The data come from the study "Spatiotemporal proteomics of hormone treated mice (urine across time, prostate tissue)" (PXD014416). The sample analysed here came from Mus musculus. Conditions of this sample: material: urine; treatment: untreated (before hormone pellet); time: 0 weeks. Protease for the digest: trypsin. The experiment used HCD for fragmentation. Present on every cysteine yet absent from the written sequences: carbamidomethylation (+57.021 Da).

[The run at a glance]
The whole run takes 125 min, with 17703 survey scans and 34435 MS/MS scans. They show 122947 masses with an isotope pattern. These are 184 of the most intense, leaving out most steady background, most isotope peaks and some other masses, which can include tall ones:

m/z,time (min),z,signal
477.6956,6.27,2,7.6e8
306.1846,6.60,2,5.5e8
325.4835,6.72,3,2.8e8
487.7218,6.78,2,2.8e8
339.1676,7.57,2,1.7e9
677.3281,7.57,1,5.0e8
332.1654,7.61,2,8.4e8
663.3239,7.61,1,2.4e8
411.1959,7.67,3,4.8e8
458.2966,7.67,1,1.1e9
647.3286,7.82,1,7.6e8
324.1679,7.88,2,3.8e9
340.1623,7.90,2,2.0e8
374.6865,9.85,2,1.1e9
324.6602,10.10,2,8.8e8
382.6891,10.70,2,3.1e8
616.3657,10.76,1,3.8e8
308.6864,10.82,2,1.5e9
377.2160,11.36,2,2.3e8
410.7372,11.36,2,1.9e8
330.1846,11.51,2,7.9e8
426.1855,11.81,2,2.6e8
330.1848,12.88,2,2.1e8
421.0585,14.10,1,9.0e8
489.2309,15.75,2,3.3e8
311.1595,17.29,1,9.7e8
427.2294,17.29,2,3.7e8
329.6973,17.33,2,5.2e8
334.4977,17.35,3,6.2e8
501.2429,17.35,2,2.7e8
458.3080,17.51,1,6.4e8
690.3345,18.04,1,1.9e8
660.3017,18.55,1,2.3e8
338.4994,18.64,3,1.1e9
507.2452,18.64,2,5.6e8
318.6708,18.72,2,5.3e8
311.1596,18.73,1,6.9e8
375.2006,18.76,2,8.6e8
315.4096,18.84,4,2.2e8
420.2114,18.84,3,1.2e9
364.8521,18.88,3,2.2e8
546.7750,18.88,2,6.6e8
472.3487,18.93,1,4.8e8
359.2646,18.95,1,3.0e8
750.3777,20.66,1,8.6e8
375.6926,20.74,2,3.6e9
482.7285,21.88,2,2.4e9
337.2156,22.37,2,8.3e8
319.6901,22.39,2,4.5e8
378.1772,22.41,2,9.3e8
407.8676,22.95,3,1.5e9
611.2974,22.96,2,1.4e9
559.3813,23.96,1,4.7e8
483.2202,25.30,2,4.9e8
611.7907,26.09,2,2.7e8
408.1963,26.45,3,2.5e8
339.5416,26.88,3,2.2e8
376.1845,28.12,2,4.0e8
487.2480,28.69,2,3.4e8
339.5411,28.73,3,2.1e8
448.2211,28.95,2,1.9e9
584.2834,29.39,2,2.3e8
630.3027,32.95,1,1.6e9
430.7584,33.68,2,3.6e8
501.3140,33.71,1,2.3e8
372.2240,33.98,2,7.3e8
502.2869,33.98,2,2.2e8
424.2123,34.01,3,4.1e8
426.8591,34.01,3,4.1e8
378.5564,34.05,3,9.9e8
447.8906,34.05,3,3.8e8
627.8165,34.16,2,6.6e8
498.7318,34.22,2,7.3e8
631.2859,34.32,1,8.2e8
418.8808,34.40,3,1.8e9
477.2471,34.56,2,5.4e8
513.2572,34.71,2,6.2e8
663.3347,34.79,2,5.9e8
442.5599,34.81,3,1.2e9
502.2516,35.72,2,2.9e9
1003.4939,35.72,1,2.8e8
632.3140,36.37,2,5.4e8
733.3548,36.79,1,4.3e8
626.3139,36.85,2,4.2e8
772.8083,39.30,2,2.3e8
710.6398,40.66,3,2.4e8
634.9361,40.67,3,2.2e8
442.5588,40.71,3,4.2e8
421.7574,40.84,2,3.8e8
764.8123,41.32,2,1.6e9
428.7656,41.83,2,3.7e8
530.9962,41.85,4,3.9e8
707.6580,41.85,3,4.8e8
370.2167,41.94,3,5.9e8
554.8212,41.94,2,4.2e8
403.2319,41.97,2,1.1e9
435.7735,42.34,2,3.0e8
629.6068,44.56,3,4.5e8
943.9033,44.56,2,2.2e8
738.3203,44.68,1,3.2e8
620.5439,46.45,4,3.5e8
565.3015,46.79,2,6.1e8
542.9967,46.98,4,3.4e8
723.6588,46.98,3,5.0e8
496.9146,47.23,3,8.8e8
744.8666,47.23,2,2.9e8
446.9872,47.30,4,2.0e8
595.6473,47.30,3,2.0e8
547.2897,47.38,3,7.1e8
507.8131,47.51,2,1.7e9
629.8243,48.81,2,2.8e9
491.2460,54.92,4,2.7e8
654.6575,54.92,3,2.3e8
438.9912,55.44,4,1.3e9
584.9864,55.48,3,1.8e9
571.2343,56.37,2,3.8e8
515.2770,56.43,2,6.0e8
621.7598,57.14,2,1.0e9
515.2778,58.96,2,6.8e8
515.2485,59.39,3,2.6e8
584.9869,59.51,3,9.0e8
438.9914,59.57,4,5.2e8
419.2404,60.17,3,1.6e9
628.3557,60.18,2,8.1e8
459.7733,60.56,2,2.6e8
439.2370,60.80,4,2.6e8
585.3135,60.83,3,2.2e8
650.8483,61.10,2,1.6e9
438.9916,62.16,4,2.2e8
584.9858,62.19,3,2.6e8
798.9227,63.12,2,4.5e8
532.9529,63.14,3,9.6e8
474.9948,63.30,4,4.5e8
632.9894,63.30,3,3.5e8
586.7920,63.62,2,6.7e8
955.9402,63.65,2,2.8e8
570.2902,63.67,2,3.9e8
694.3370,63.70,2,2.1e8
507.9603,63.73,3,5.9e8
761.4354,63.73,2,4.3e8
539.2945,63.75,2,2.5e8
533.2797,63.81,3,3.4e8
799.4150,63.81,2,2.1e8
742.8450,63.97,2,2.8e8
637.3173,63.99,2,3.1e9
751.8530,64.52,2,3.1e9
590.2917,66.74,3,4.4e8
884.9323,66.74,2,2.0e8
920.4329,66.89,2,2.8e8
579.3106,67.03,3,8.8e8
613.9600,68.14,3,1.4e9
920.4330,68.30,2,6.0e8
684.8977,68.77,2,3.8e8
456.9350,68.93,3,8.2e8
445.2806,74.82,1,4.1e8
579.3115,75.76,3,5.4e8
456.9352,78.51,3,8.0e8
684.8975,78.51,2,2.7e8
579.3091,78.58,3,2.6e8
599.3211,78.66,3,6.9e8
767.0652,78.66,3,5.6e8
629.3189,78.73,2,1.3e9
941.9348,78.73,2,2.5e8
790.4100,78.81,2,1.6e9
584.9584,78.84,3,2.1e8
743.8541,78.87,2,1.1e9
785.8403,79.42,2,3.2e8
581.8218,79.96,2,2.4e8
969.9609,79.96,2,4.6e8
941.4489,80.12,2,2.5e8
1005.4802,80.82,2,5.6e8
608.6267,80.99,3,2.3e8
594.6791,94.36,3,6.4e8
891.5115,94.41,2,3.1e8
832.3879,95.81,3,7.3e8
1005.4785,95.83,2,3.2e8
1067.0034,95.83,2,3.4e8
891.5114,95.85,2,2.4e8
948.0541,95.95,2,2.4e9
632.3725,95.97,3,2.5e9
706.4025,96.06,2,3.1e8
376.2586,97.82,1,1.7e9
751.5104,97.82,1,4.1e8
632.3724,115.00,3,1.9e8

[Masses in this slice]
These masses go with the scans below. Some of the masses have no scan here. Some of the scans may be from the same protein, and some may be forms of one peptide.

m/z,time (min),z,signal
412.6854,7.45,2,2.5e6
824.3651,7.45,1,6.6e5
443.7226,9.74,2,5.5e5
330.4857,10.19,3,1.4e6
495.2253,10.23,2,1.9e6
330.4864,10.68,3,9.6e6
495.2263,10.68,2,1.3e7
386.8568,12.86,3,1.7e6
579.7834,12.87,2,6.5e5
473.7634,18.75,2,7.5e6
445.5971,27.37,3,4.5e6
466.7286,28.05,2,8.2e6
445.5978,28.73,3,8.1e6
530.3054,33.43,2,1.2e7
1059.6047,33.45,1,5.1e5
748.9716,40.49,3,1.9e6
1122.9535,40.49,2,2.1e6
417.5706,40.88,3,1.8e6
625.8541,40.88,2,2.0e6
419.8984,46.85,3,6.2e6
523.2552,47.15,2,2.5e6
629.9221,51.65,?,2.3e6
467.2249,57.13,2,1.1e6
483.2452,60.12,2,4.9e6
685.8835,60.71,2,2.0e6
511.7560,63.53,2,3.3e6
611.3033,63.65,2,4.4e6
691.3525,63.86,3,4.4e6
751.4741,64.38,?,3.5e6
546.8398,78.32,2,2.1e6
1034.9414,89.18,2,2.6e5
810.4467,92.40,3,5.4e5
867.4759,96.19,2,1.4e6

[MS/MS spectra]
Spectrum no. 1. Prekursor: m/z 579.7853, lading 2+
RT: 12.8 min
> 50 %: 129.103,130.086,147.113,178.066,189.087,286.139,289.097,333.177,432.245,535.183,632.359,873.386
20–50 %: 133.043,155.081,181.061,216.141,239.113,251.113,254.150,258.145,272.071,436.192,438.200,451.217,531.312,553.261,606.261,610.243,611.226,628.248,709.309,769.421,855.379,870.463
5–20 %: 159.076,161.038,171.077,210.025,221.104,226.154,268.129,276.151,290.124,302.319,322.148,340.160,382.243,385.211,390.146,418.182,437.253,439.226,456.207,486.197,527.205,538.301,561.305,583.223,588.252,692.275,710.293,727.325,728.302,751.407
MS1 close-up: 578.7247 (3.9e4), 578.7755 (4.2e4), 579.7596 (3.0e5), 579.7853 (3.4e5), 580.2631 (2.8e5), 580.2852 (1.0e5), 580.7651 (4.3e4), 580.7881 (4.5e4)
Leading candidate: CQTHTVVGEK (strong, 90%)
Explained peaks: 147.113 y1; 276.151 y2; 333.177 y3; 432.245 y4; 531.312 y5; 632.359 y6; 769.421 y7; 385.211 y7++; 870.463 y8; 289.097 b2; 390.146 b3; 527.205 b4; 628.248 b5; 727.325 b6; 129.103 y1-H2O; 130.086 y1-NH3; 258.145 y2-H2O; 751.407 y7-H2O; 272.071 b2-NH3; 610.243 b5-H2O; 611.226 b5-NH3; 709.309 b6-H2O; 710.293 b6-NH3; 133.043 a1; 221.104 int TH-H2O; 239.113 int TH; 268.129 int VGE-H2O; 286.139 int VGE; 322.148 int THT-H2O; 340.160 int THT; 437.253 int HTVV; 439.226 int THTV

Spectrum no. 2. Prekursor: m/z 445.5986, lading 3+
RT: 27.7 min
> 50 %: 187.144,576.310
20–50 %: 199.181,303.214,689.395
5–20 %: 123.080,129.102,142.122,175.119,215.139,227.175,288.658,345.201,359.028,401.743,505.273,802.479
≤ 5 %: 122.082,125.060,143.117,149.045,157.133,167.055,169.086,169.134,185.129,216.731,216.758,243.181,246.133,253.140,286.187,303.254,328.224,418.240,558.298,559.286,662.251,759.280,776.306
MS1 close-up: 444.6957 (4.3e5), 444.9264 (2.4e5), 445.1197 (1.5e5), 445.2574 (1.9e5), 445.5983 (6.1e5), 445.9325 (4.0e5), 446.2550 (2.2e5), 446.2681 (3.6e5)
Leading candidate: none found

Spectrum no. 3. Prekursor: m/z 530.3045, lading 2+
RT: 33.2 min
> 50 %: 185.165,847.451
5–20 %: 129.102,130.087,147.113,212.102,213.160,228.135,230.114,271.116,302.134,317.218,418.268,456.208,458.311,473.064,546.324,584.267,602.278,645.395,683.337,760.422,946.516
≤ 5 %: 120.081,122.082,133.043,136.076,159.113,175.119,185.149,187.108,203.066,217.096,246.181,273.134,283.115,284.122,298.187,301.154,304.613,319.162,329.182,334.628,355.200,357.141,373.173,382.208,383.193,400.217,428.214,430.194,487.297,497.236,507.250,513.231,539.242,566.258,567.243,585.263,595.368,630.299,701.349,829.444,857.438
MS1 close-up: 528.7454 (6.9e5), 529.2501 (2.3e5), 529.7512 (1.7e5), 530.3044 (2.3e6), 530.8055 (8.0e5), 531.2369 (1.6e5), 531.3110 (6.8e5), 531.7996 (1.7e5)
Leading candidate: LVSDVQTAVK (very strong, 99%)
Explained peaks: 147.113 y1; 246.181 y2; 317.218 y3; 418.268 y4; 546.324 y5; 645.395 y6; 760.422 y7; 847.451 y8; 946.516 y9; 213.160 b2; 129.102 y1-H2O; 130.087 y1-NH3; 829.444 y8-H2O; 185.165 a2; 159.113 int VS-CO; 187.108 int VS; 203.066 int SD; 212.102 int QT-H2O; 228.135 int VQ; 230.114 int QT; 284.122 int VSD-H2O; 302.134 int VSD; 329.182 int VQT; 400.217 int VQTA; 430.194 int SDVQ

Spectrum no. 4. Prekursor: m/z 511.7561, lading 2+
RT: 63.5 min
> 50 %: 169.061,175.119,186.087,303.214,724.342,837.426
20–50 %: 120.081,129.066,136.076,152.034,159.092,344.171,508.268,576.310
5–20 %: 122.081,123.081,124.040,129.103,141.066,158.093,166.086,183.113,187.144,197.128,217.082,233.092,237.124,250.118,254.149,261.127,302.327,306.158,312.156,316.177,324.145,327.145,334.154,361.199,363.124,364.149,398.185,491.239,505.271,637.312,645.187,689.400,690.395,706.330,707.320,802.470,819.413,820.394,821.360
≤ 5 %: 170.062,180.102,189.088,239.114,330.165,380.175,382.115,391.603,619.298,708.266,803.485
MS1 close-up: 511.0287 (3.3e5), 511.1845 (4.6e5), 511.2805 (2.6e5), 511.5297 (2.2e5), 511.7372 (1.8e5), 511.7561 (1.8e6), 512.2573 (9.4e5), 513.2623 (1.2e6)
Leading candidate: GQLSEFWR (very strong, 99%)
Explained peaks: 175.119 y1; 361.199 y2; 508.268 y3; 637.312 y4; 724.342 y5; 837.426 y6; 186.087 b2; 344.171 y2-NH3; 491.239 y3-NH3; 619.298 y4-H2O; 706.330 y5-H2O; 707.320 y5-NH3; 819.413 y6-H2O; 820.394 y6-NH3; 169.061 b2-NH3; 158.093 a2; 189.088 int SE-CO; 217.082 int SE; 306.158 int FW-CO; 312.156 int LSE-H2O; 330.165 int LSE; 334.154 int FW; 364.149 int SEF; 120.081 immonium F; 159.092 immonium W

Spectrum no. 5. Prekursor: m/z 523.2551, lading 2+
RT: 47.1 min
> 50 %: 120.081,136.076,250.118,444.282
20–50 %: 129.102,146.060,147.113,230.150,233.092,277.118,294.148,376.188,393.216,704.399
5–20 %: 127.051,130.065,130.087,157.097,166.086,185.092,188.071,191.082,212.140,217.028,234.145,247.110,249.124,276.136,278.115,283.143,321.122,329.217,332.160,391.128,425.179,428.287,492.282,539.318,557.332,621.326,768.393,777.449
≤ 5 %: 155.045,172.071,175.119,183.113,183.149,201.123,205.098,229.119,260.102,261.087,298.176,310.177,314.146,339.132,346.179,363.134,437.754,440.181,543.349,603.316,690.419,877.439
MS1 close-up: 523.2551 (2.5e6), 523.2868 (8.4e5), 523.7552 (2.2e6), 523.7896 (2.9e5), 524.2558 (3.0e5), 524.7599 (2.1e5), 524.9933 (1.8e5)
Leading candidate: NYFEVVM(ox)K (very strong, 99%)
Explained peaks: 147.113 y1; 294.148 y2; 393.216 y3; 492.282 y4; 621.326 y5; 768.393 y6; 278.115 b2; 425.179 b3; 129.102 y1-H2O; 130.087 y1-NH3; 230.150 y2-CH4SO; 276.136 y2-H2O; 277.118 y2-NH3; 329.217 y3-CH4SO; 376.188 y3-NH3; 428.287 y4-CH4SO; 557.332 y5-CH4SO; 603.316 y5-H2O; 704.399 y6-CH4SO; 260.102 b2-H2O; 261.087 b2-NH3; 250.118 a2; 201.123 int EV-CO; 229.119 int EV; 247.110 int VM(ox); 346.179 int VVM(ox); 440.181 int YFE; 120.081 immonium F; 136.076 immonium Y

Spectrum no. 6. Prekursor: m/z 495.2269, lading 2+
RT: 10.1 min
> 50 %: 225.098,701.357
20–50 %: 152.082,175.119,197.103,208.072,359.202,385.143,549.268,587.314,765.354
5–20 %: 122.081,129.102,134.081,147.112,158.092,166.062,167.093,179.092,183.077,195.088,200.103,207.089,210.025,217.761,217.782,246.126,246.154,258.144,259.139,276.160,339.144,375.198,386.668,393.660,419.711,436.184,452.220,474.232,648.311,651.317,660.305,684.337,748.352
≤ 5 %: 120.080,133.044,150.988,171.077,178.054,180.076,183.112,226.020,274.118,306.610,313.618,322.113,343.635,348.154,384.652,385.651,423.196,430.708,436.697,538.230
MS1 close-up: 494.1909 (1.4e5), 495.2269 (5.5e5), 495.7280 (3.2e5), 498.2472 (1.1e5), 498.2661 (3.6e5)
Leading candidate: SHNLDM(ox)TR (very strong, 99%)
Explained peaks: 175.119 y1; 423.196 y3; 538.230 y4; 651.317 y5; 765.354 y6; 225.098 b2; 339.144 b3; 452.220 b4; 158.092 y1-NH3; 259.139 y2-NH3; 359.202 y3-CH4SO; 474.232 y4-CH4SO; 587.314 y5-CH4SO; 701.357 y6-CH4SO; 207.089 b2-H2O; 322.113 b3-NH3; 197.103 a2

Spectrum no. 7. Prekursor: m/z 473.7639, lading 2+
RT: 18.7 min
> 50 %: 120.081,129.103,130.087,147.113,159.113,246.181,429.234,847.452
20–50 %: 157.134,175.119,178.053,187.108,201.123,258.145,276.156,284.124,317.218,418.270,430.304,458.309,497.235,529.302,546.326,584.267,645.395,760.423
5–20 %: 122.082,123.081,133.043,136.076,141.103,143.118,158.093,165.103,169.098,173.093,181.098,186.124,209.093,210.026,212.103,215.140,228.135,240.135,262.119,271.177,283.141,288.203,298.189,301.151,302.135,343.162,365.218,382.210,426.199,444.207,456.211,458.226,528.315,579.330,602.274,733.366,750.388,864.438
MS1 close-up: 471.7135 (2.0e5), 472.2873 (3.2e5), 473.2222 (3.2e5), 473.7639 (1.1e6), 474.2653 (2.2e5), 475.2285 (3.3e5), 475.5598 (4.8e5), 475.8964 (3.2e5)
Compared with scan 3, the neutral mass is about 113.08 Da lighter. Recurring here: that scan's y1, y2, y3, y4, y5, y6, y7 and y8.
Leading candidate: VSDVQTAVK (very strong, 99%)
Explained peaks: 147.113 y1; 246.181 y2; 317.218 y3; 418.270 y4; 546.326 y5; 645.395 y6; 760.423 y7; 847.452 y8; 187.108 b2; 302.135 b3; 129.103 y1-H2O; 130.087 y1-NH3; 201.123 y4-NH3++; 528.315 y5-H2O; 529.302 y5-NH3; 169.098 b2-H2O; 284.124 b3-H2O; 159.113 a2; 173.093 int TA; 228.135 int VQ; 283.141 int QTA-H2O; 301.151 int QTA; 343.162 int DVQ; 444.207 int DVQT

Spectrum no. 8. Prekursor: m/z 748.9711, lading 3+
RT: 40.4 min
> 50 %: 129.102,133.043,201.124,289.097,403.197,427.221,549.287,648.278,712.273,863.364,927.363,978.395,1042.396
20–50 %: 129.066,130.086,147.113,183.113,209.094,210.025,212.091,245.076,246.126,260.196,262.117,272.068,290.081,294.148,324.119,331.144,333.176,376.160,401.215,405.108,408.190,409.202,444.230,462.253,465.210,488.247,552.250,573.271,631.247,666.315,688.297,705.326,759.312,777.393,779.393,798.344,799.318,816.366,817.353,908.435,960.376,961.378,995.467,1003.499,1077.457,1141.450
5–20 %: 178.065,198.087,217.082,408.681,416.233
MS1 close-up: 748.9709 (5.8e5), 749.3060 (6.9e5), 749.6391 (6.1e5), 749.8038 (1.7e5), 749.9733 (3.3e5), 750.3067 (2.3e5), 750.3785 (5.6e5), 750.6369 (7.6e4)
Leading candidate: LGLCEDQCQVDSQCSGNM(ox)K (very strong, 98%)
Explained peaks: 147.113 y1; 294.148 y2; 408.190 y3; 465.210 y4; 552.250 y5; 712.273 y6; 927.363 y8; 1042.396 y9; 1141.450 y10; 444.230 b4; 573.271 b5; 688.297 b6; 816.366 b7; 129.102 y1-H2O; 130.086 y1-NH3; 401.215 y4-CH4SO; 488.247 y5-CH4SO; 648.278 y6-CH4SO; 863.364 y8-CH4SO; 978.395 y9-CH4SO; 1077.457 y10-CH4SO; 798.344 b7-H2O; 799.318 b7-NH3; 416.233 a4; 331.144 int GLC; 405.108 int CED; 133.043 immonium C(cam)

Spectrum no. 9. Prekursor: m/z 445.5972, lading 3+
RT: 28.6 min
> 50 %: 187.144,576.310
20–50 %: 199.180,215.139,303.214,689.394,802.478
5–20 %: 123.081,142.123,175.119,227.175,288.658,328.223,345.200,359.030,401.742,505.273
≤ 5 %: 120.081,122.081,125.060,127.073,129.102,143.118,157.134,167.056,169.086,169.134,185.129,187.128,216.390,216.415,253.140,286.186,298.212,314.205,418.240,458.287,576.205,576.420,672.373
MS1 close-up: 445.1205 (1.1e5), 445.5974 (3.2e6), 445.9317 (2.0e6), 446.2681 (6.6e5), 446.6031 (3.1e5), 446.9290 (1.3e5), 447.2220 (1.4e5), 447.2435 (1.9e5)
Leading candidate: no peptide assigned

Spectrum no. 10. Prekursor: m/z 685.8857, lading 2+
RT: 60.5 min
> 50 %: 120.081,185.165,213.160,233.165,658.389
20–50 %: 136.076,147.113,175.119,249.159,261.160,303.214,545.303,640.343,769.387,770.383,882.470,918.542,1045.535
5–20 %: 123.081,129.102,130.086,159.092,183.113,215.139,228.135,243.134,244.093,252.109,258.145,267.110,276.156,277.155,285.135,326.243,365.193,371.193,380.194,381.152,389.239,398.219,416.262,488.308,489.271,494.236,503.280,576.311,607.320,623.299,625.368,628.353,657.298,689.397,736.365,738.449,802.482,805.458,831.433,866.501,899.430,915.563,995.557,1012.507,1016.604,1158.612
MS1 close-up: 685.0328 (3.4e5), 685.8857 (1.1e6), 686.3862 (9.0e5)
Leading candidate: LVLYLEHNLEK (very strong, 99%)
Explained peaks: 147.113 y1; 276.156 y2; 389.239 y3; 503.280 y4; 640.343 y5; 769.387 y6; 882.470 y7; 1045.535 y8; 1158.612 y9; 213.160 b2; 326.243 b3; 129.102 y1-H2O; 130.086 y1-NH3; 258.145 y2-H2O; 185.165 a2; 365.193 int HNL; 380.194 int LEH; 381.152 int EHN; 494.236 int LEHN; 136.076 immonium Y

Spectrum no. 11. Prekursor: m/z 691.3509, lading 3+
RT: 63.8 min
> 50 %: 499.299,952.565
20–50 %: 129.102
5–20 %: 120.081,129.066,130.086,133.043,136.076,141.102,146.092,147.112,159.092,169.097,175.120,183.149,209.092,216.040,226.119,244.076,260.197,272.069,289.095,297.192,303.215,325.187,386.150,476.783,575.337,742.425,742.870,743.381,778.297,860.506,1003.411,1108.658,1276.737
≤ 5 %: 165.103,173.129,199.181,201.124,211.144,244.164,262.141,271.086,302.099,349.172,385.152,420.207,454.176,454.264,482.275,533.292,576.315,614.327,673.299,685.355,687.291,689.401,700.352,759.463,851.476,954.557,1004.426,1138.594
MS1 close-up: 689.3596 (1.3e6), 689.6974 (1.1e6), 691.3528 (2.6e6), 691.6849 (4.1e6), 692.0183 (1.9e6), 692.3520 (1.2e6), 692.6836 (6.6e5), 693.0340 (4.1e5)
Leading candidate: QCLSFCPAGVPIKDPNIR (strong, 90%)
Explained peaks: 175.120 y1; 499.299 y4; 614.327 y5; 742.425 y6; 952.565 y8; 476.783 y8++; 1108.658 y10; 1276.737 y12; 289.095 b2; 482.275 y4-NH3; 271.086 b2-H2O; 272.069 b2-NH3; 385.152 b3-NH3; 778.297 b6-H2O; 1003.411 b9-H2O; 685.355 precursor-H2O+++; 129.066 int AG; 141.102 int PA-CO; 169.097 int PA; 173.129 int LS-CO; 183.149 int PI-CO; 201.124 int LS; 211.144 int PI; 226.119 int PAG; 325.187 int PNI; 386.150 int CPAG; 454.264 int PIKD; 120.081 immonium F; 133.043 immonium C(cam)

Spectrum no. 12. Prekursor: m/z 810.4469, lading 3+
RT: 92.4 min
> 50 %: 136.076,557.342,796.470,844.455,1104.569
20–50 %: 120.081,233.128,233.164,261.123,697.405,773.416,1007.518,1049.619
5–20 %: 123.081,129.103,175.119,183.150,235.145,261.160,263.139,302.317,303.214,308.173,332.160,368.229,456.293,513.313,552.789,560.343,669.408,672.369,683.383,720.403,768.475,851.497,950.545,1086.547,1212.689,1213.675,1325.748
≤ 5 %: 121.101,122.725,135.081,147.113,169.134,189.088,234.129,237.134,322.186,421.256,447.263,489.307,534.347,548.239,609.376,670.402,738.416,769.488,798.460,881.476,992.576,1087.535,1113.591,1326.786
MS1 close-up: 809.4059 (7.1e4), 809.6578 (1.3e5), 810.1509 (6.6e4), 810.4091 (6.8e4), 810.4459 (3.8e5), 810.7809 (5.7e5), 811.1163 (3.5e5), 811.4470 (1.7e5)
Leading candidate: VYIIAHVPVGYLPYATDTPAIR (very strong, 99%)
Explained peaks: 175.119 y1; 456.293 y4; 557.342 y5; 672.369 y6; 773.416 y7; 844.455 y8; 1007.518 y9; 1104.569 y10; 552.789 y10++; 263.139 b2; 489.307 b4; 560.343 b5; 697.405 b6; 796.470 b7; 447.263 b8++; 1049.619 b10; 1212.689 b11; 1325.748 b12; 1086.547 y10-H2O; 1087.535 y10-NH3; 235.145 a2; 669.408 a6; 768.475 a7; 233.128 int PY-CO; 237.134 int HV; 261.123 int PY; 308.173 int AHV; 322.186 int IAH; 332.160 int PYA; 421.256 int IAHV; 548.239 int PYATD; 136.076 immonium Y

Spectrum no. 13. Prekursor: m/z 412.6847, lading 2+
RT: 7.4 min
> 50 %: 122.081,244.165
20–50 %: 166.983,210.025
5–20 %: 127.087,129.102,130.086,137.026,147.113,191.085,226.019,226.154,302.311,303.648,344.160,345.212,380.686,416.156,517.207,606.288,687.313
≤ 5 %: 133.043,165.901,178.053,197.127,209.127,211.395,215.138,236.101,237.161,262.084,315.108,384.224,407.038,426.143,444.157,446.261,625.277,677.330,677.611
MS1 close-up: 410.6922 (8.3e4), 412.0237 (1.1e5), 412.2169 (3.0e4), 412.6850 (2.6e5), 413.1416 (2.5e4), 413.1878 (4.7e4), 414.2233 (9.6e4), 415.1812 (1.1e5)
Leading candidate: M(ox)ACTTPK (very strong, 99%)
Explained peaks: 147.113 y1; 244.165 y2; 345.212 y3; 446.261 y4; 606.288 y5; 303.648 y5++; 677.330 y6; 129.102 y1-H2O; 130.086 y1-NH3; 226.154 y2-H2O; 416.156 b4-CH4SO; 517.207 b5-CH4SO; 191.085 a2; 380.686 precursor-CH4SO++; 133.043 immonium C(cam)

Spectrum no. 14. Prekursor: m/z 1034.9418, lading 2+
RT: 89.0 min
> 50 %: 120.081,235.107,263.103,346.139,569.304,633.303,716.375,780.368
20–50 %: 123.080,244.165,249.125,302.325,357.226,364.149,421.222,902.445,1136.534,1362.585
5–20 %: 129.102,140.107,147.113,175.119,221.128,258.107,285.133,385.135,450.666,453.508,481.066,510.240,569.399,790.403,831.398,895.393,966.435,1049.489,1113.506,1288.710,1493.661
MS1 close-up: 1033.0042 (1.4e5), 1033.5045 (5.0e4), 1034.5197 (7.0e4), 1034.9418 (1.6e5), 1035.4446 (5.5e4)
Leading candidate: DFTFNQDSFADFPDM(ox)VR selected as M+1 (strong, 95%)
Explained peaks: 175.119 y1; 421.222 y3; 633.303 y5; 780.368 y6; 895.393 y7; 966.435 y8; 1113.506 y9; 263.103 b2; 364.149 b3; 357.226 y3-CH4SO; 569.304 y5-CH4SO; 716.375 y6-CH4SO; 831.398 y7-CH4SO; 1136.534 y10-CH4SO; 1493.661 y13-CH4SO; 346.139 b3-H2O; 235.107 a2; 221.128 int FT-CO; 249.125 int FT; 120.081 immonium F

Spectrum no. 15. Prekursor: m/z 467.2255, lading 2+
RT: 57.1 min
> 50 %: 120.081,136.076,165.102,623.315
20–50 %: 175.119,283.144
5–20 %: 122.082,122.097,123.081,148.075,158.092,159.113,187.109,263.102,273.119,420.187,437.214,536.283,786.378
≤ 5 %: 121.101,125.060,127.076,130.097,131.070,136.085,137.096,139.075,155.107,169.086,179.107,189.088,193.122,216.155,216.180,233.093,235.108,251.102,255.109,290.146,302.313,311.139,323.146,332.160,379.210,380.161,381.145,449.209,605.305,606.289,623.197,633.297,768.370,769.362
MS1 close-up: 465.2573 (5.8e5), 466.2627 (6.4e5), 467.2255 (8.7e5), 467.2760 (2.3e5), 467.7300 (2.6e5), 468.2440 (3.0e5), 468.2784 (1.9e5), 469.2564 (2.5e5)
Leading candidate: FYSVFDR (very strong, 99%)
Explained peaks: 175.119 y1; 290.146 y2; 437.214 y3; 536.283 y4; 623.315 y5; 786.378 y6; 311.139 b2; 158.092 y1-NH3; 273.119 y2-NH3; 420.187 y3-NH3; 605.305 y5-H2O; 606.289 y5-NH3; 768.370 y6-H2O; 380.161 b3-H2O; 283.144 a2; 159.113 int SV-CO; 187.109 int SV; 233.093 int YS-H2O; 235.108 int FD-CO; 251.102 int YS; 263.102 int FD; 120.081 immonium F; 136.076 immonium Y

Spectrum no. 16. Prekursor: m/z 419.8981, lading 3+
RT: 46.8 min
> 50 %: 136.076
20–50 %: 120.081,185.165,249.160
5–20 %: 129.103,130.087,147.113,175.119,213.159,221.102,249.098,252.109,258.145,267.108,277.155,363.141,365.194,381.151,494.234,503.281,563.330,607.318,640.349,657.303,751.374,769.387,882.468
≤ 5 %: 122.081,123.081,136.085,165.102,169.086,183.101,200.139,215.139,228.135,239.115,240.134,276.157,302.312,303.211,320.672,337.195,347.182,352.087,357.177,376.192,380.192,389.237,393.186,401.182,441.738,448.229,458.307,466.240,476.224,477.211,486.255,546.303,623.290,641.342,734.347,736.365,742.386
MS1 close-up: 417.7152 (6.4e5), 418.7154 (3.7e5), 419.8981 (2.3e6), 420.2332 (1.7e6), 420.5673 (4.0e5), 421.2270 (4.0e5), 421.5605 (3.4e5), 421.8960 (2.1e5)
Against scan 10, the neutral mass is about 113.08 Da lighter. The peaks in common include scan 10's y1, y2, y3, y4, y5, y6 and y7. Shifted by that mass: that scan's b3 to 213.159 (b2 here).
Leading candidate: VLYLEHNLEK (very strong, 99%)
Explained peaks: 147.113 y1; 276.157 y2; 389.237 y3; 503.281 y4; 640.349 y5; 320.672 y5++; 769.387 y6; 882.468 y7; 441.738 y7++; 213.159 b2; 129.103 y1-H2O; 130.087 y1-NH3; 258.145 y2-H2O; 486.255 y4-NH3; 751.374 y6-H2O; 376.192 y6-H2O++; 185.165 a2; 200.139 int NL-CO; 228.135 int NL; 239.115 int EH-CO; 249.098 int EH-H2O; 249.160 int LY-CO; 252.109 int HN; 267.108 int EH; 277.155 int LY; 357.177 int NLE; 363.141 int EHN-H2O; 365.194 int HNL; 380.192 int LEH; 381.151 int EHN; 494.234 int LEHN; 136.076 immonium Y

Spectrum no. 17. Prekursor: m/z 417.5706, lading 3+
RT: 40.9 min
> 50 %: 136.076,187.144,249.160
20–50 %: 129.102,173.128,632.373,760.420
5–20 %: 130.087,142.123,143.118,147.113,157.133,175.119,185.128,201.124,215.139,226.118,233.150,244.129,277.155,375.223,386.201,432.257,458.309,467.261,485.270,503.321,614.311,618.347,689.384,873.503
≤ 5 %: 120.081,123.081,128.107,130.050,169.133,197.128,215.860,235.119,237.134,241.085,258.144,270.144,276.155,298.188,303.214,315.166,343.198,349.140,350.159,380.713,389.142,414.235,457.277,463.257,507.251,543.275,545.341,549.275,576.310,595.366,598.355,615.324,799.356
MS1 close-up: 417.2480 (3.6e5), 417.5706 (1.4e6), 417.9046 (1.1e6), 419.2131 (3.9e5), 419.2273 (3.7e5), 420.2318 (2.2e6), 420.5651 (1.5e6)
Leading candidate: TLYIAADKVEK (very strong, 99%)
Explained peaks: 147.113 y1; 276.155 y2; 375.223 y3; 503.321 y4; 618.347 y5; 689.384 y6; 760.420 y7; 380.713 y7++; 873.503 y8; 215.139 b2; 129.102 y1-H2O; 130.087 y1-NH3; 258.144 y2-H2O; 197.128 b2-H2O; 187.144 a2; 157.133 int IA-CO; 185.128 int IA; 244.129 int DK; 249.160 int LY-CO; 277.155 int LY; 315.166 int ADK; 343.198 int DKV; 386.201 int AADK; 414.235 int ADKV; 136.076 immonium Y

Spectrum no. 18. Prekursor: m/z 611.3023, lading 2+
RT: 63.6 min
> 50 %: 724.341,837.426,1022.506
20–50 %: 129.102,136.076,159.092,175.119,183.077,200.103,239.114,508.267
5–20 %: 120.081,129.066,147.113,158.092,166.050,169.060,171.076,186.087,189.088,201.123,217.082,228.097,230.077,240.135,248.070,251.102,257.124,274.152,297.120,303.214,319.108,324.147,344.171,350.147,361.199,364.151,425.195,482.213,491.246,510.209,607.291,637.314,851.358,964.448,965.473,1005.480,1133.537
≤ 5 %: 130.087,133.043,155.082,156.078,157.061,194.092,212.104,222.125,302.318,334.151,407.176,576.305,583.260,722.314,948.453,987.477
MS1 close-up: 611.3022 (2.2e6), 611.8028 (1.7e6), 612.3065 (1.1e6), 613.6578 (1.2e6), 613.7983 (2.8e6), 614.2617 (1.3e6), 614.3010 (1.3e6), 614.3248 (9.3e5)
Compared with scan 4, this peptide measures about 199.09 Da heavier. The peaks in common include scan 4's y1, y2, y3, y4, y5 and y6.
Leading candidate: AQGQLSEFWR (very strong, 99%)
Explained peaks: 175.119 y1; 361.199 y2; 508.267 y3; 637.314 y4; 724.341 y5; 837.426 y6; 1022.506 y8; 200.103 b2; 257.124 b3; 158.092 y1-NH3; 344.171 y2-NH3; 948.453 y7-NH3; 1005.480 y8-NH3; 1133.537 y9-NH3; 183.077 b2-NH3; 239.114 b3-H2O; 186.087 int QG; 189.088 int SE-CO; 201.123 int LS; 217.082 int SE; 364.151 int SEF; 120.081 immonium F; 159.092 immonium W

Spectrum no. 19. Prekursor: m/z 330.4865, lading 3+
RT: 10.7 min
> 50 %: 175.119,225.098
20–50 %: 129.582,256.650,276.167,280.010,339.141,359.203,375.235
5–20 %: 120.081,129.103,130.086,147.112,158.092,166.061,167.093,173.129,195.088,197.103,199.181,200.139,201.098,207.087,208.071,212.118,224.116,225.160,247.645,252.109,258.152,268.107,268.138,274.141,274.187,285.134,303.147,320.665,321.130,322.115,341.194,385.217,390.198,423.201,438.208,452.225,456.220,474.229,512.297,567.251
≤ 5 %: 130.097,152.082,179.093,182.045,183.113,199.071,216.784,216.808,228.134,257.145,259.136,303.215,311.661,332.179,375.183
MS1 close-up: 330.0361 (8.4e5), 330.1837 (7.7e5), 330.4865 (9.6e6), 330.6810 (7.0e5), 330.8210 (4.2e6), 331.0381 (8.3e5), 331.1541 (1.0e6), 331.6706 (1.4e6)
Same neutral mass as scan 6, in a different charge state. Recurring here: that scan's b2, b3, b4, y1 and y3.
Leading candidate: SHNLDM(ox)TR (very strong, 99%)
Explained peaks: 175.119 y1; 276.167 y2; 423.201 y3; 225.098 b2; 339.141 b3; 452.225 b4; 567.251 b5; 158.092 y1-NH3; 129.582 y2-H2O++; 359.203 y3-CH4SO; 474.229 y4-CH4SO; 207.087 b2-H2O; 321.130 b3-H2O; 322.115 b3-NH3; 197.103 a2; 200.139 int NL-CO; 224.116 int HN-CO; 228.134 int NL; 252.109 int HN

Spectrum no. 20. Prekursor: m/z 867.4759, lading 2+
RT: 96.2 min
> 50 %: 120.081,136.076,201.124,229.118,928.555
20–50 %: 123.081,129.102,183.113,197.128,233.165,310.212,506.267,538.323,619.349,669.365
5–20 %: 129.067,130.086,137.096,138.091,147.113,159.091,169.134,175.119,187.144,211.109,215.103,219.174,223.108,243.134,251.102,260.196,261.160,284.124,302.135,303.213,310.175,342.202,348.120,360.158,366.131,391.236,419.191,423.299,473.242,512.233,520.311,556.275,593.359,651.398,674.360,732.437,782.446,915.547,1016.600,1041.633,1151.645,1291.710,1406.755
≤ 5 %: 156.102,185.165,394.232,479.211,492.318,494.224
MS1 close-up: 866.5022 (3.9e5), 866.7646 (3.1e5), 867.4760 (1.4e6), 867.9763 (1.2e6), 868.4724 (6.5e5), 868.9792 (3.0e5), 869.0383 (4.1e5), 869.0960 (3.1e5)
Leading candidate: EVVDSYLPVILDMIK (very strong, 99%)
Explained peaks: 147.113 y1; 260.196 y2; 391.236 y3; 506.267 y4; 619.349 y5; 732.437 y6; 928.555 y8; 1041.633 y9; 1291.710 y11; 1406.755 y12; 229.118 b2; 129.102 y1-H2O; 130.086 y1-NH3; 211.109 b2-H2O; 310.175 b3-H2O; 512.233 b5-H2O; 201.124 a2; 284.124 int VDS-H2O; 302.135 int VDS; 310.212 int LPV; 342.202 int ILD; 348.120 int DSY-H2O; 360.158 int LDM; 366.131 int DSY; 423.299 int LPVI; 473.242 int ILDM; 479.211 int DSYL; 538.323 int PVILD; 669.365 int PVILDM; 136.076 immonium Y

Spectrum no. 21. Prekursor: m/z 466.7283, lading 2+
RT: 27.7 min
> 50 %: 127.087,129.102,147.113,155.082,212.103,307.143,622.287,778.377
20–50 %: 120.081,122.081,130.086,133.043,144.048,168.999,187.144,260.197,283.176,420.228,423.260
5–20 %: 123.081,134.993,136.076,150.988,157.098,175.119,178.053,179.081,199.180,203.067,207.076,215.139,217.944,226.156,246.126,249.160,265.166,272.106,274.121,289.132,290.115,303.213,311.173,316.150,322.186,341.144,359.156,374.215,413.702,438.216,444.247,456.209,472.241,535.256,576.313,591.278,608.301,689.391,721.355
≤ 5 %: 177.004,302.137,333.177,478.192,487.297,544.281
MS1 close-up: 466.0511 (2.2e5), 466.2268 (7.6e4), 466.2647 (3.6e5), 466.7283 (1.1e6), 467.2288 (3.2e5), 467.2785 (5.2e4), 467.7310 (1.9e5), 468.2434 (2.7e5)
Leading candidate: GPGVSDICK (very strong, 99%)
Explained peaks: 147.113 y1; 307.143 y2; 420.228 y3; 535.256 y4; 622.287 y5; 721.355 y6; 778.377 y7; 438.216 y8++; 155.082 b2; 212.103 b3; 311.173 b4; 129.102 y1-H2O; 130.086 y1-NH3; 289.132 y2-H2O; 290.115 y2-NH3; 608.301 b7-H2O; 127.087 a2; 283.176 a4; 157.098 int GV; 203.067 int SD; 246.126 int IC-CO; 274.121 int IC; 302.137 int VSD; 316.150 int SDI; 359.156 int GVSD; 456.209 int PGVSD; 133.043 immonium C(cam)

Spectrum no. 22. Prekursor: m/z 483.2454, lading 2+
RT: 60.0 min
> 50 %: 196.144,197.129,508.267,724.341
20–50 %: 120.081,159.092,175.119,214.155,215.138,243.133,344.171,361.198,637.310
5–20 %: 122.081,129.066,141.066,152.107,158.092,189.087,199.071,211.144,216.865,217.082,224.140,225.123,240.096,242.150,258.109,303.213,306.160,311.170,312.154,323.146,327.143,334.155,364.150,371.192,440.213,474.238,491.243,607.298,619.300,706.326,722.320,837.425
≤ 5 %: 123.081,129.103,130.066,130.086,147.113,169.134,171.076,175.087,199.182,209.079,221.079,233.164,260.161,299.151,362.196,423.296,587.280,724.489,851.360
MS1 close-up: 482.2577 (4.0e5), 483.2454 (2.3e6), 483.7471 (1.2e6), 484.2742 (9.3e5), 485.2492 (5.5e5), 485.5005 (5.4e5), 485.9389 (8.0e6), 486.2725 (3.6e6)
Compared with scan 4, the neutral mass is about 57.02 Da lighter. Recurring here: scan 4's y1, y2, y3, y4, y5 and y6.
Leading candidate: QLSEFWR (very strong, 99%)
Explained peaks: 175.119 y1; 361.198 y2; 508.267 y3; 637.310 y4; 724.341 y5; 837.425 y6; 242.150 b2; 158.092 y1-NH3; 344.171 y2-NH3; 491.243 y3-NH3; 619.300 y4-H2O; 706.326 y5-H2O; 224.140 b2-H2O; 225.123 b2-NH3; 311.170 b3-H2O; 312.154 b3-NH3; 440.213 b4-H2O; 587.280 b5-H2O; 214.155 a2; 474.238 precursor-H2O++; 189.087 int SE-CO; 199.071 int SE-H2O; 217.082 int SE; 306.160 int FW-CO; 334.155 int FW; 364.150 int SEF; 120.081 immonium F; 159.092 immonium W

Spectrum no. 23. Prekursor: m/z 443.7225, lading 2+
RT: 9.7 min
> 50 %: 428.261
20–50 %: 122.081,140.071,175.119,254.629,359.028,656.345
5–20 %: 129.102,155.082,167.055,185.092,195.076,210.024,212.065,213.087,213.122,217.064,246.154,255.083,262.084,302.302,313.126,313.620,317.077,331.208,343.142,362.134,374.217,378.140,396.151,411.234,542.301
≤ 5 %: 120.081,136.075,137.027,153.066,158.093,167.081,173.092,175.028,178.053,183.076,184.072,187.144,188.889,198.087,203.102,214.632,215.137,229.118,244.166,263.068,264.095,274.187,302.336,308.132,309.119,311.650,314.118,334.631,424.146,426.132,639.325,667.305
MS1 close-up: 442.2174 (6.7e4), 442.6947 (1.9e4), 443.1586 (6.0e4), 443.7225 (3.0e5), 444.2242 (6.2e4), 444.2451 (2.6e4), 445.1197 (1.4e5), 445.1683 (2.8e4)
Leading candidate: ETNNPGVR (very strong, 99%)
Explained peaks: 175.119 y1; 274.187 y2; 331.208 y3; 428.261 y4; 214.632 y4++; 542.301 y5; 656.345 y6; 158.093 y1-NH3; 411.234 y4-NH3; 639.325 y6-NH3; 213.087 b2-H2O; 203.102 a2

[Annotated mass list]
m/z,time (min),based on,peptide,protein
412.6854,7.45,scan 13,M(ox)ACTTPK,Wfdc2
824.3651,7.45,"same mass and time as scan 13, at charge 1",M(ox)ACTTPK,Wfdc2
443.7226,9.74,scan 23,ETNNPGVR,Smpdl3a
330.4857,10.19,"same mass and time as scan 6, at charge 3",SHNLDM(ox)TR,Ctse
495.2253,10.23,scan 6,SHNLDM(ox)TR,Ctse
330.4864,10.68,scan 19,SHNLDM(ox)TR,Ctse
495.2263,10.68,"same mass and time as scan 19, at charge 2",SHNLDM(ox)TR,Ctse
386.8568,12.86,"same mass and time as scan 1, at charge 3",CQTHTVVGEK,RIKEN cDNA 5430402E10 gene (Q9D3N5)
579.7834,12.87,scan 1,CQTHTVVGEK,RIKEN cDNA 5430402E10 gene (Q9D3N5)
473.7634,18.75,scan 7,VSDVQTAVK,Psap
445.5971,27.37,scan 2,unknown,-
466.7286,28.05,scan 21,GPGVSDICK,Psap
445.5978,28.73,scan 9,unknown,-
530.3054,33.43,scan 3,LVSDVQTAVK,Psap
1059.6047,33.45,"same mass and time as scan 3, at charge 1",LVSDVQTAVK,Psap
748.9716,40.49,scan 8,LGLCEDQCQVDSQCSGNM(ox)K,Wfdc2
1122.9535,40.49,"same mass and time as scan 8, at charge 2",LGLCEDQCQVDSQCSGNM(ox)K,Wfdc2
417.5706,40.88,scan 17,TLYIAADKVEK,RIKEN cDNA 5430402E10 gene (Q9D3N5)
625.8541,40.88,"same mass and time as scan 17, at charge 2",TLYIAADKVEK,RIKEN cDNA 5430402E10 gene (Q9D3N5)
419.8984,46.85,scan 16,VLYLEHNLEK,Psap
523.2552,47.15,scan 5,NYFEVVM(ox)K,RIKEN cDNA 5430402E10 gene (Q9D3N5)
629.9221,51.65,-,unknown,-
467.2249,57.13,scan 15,FYSVFDR,Ctse
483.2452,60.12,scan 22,QLSEFWR,Ctse
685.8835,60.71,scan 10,LVLYLEHNLEK,Psap
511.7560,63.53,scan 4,GQLSEFWR,Ctse
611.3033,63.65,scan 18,AQGQLSEFWR,Ctse
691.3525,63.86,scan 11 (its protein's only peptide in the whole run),QCLSFCPAGVPIKDPNIR,Ly6c2 (rests on one peptide)
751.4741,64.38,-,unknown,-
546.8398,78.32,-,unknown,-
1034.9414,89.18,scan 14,DFTFNQDSFADFPDM(ox)VR selected as M+1,Gaa
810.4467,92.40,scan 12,VYIIAHVPVGYLPYATDTPAIR,Smpdl3a
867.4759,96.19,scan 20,EVVDSYLPVILDMIK,Psap

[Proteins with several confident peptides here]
- Scans 1, 5 and 17: 3 peptides of RIKEN cDNA 5430402E10 gene (5430402E10Rik, Q9D3N5). These scans cover residues 34-44, 79-88 and 102-109 of its 173 residues.
- Scans 3, 7, 10, 16, 20 and 21: 6 peptides of Prosaposin (Psap, Q61207). These scans cover residues 108-122, 203-212, 233-241 and 448-458 of its 557 residues.
- Scans 4, 6, 15, 18, 19 and 22: 5 peptides of Cathepsin E (Ctse, P70269). These scans cover residues 39-56 and 379-385 of its 397 residues.
- Scans 8 and 13: 2 peptides of WAP four-disulfide core domain protein 2 (Wfdc2, Q9DAU7). These scans cover residues 140-158 and 167-173 of its 174 residues.
- Scans 12 and 23: 2 peptides of Cyclic GMP-AMP phosphodiesterase SMPDL3A (Smpdl3a, P70158). These scans cover residues 244-265 and 326-333 of its 445 residues.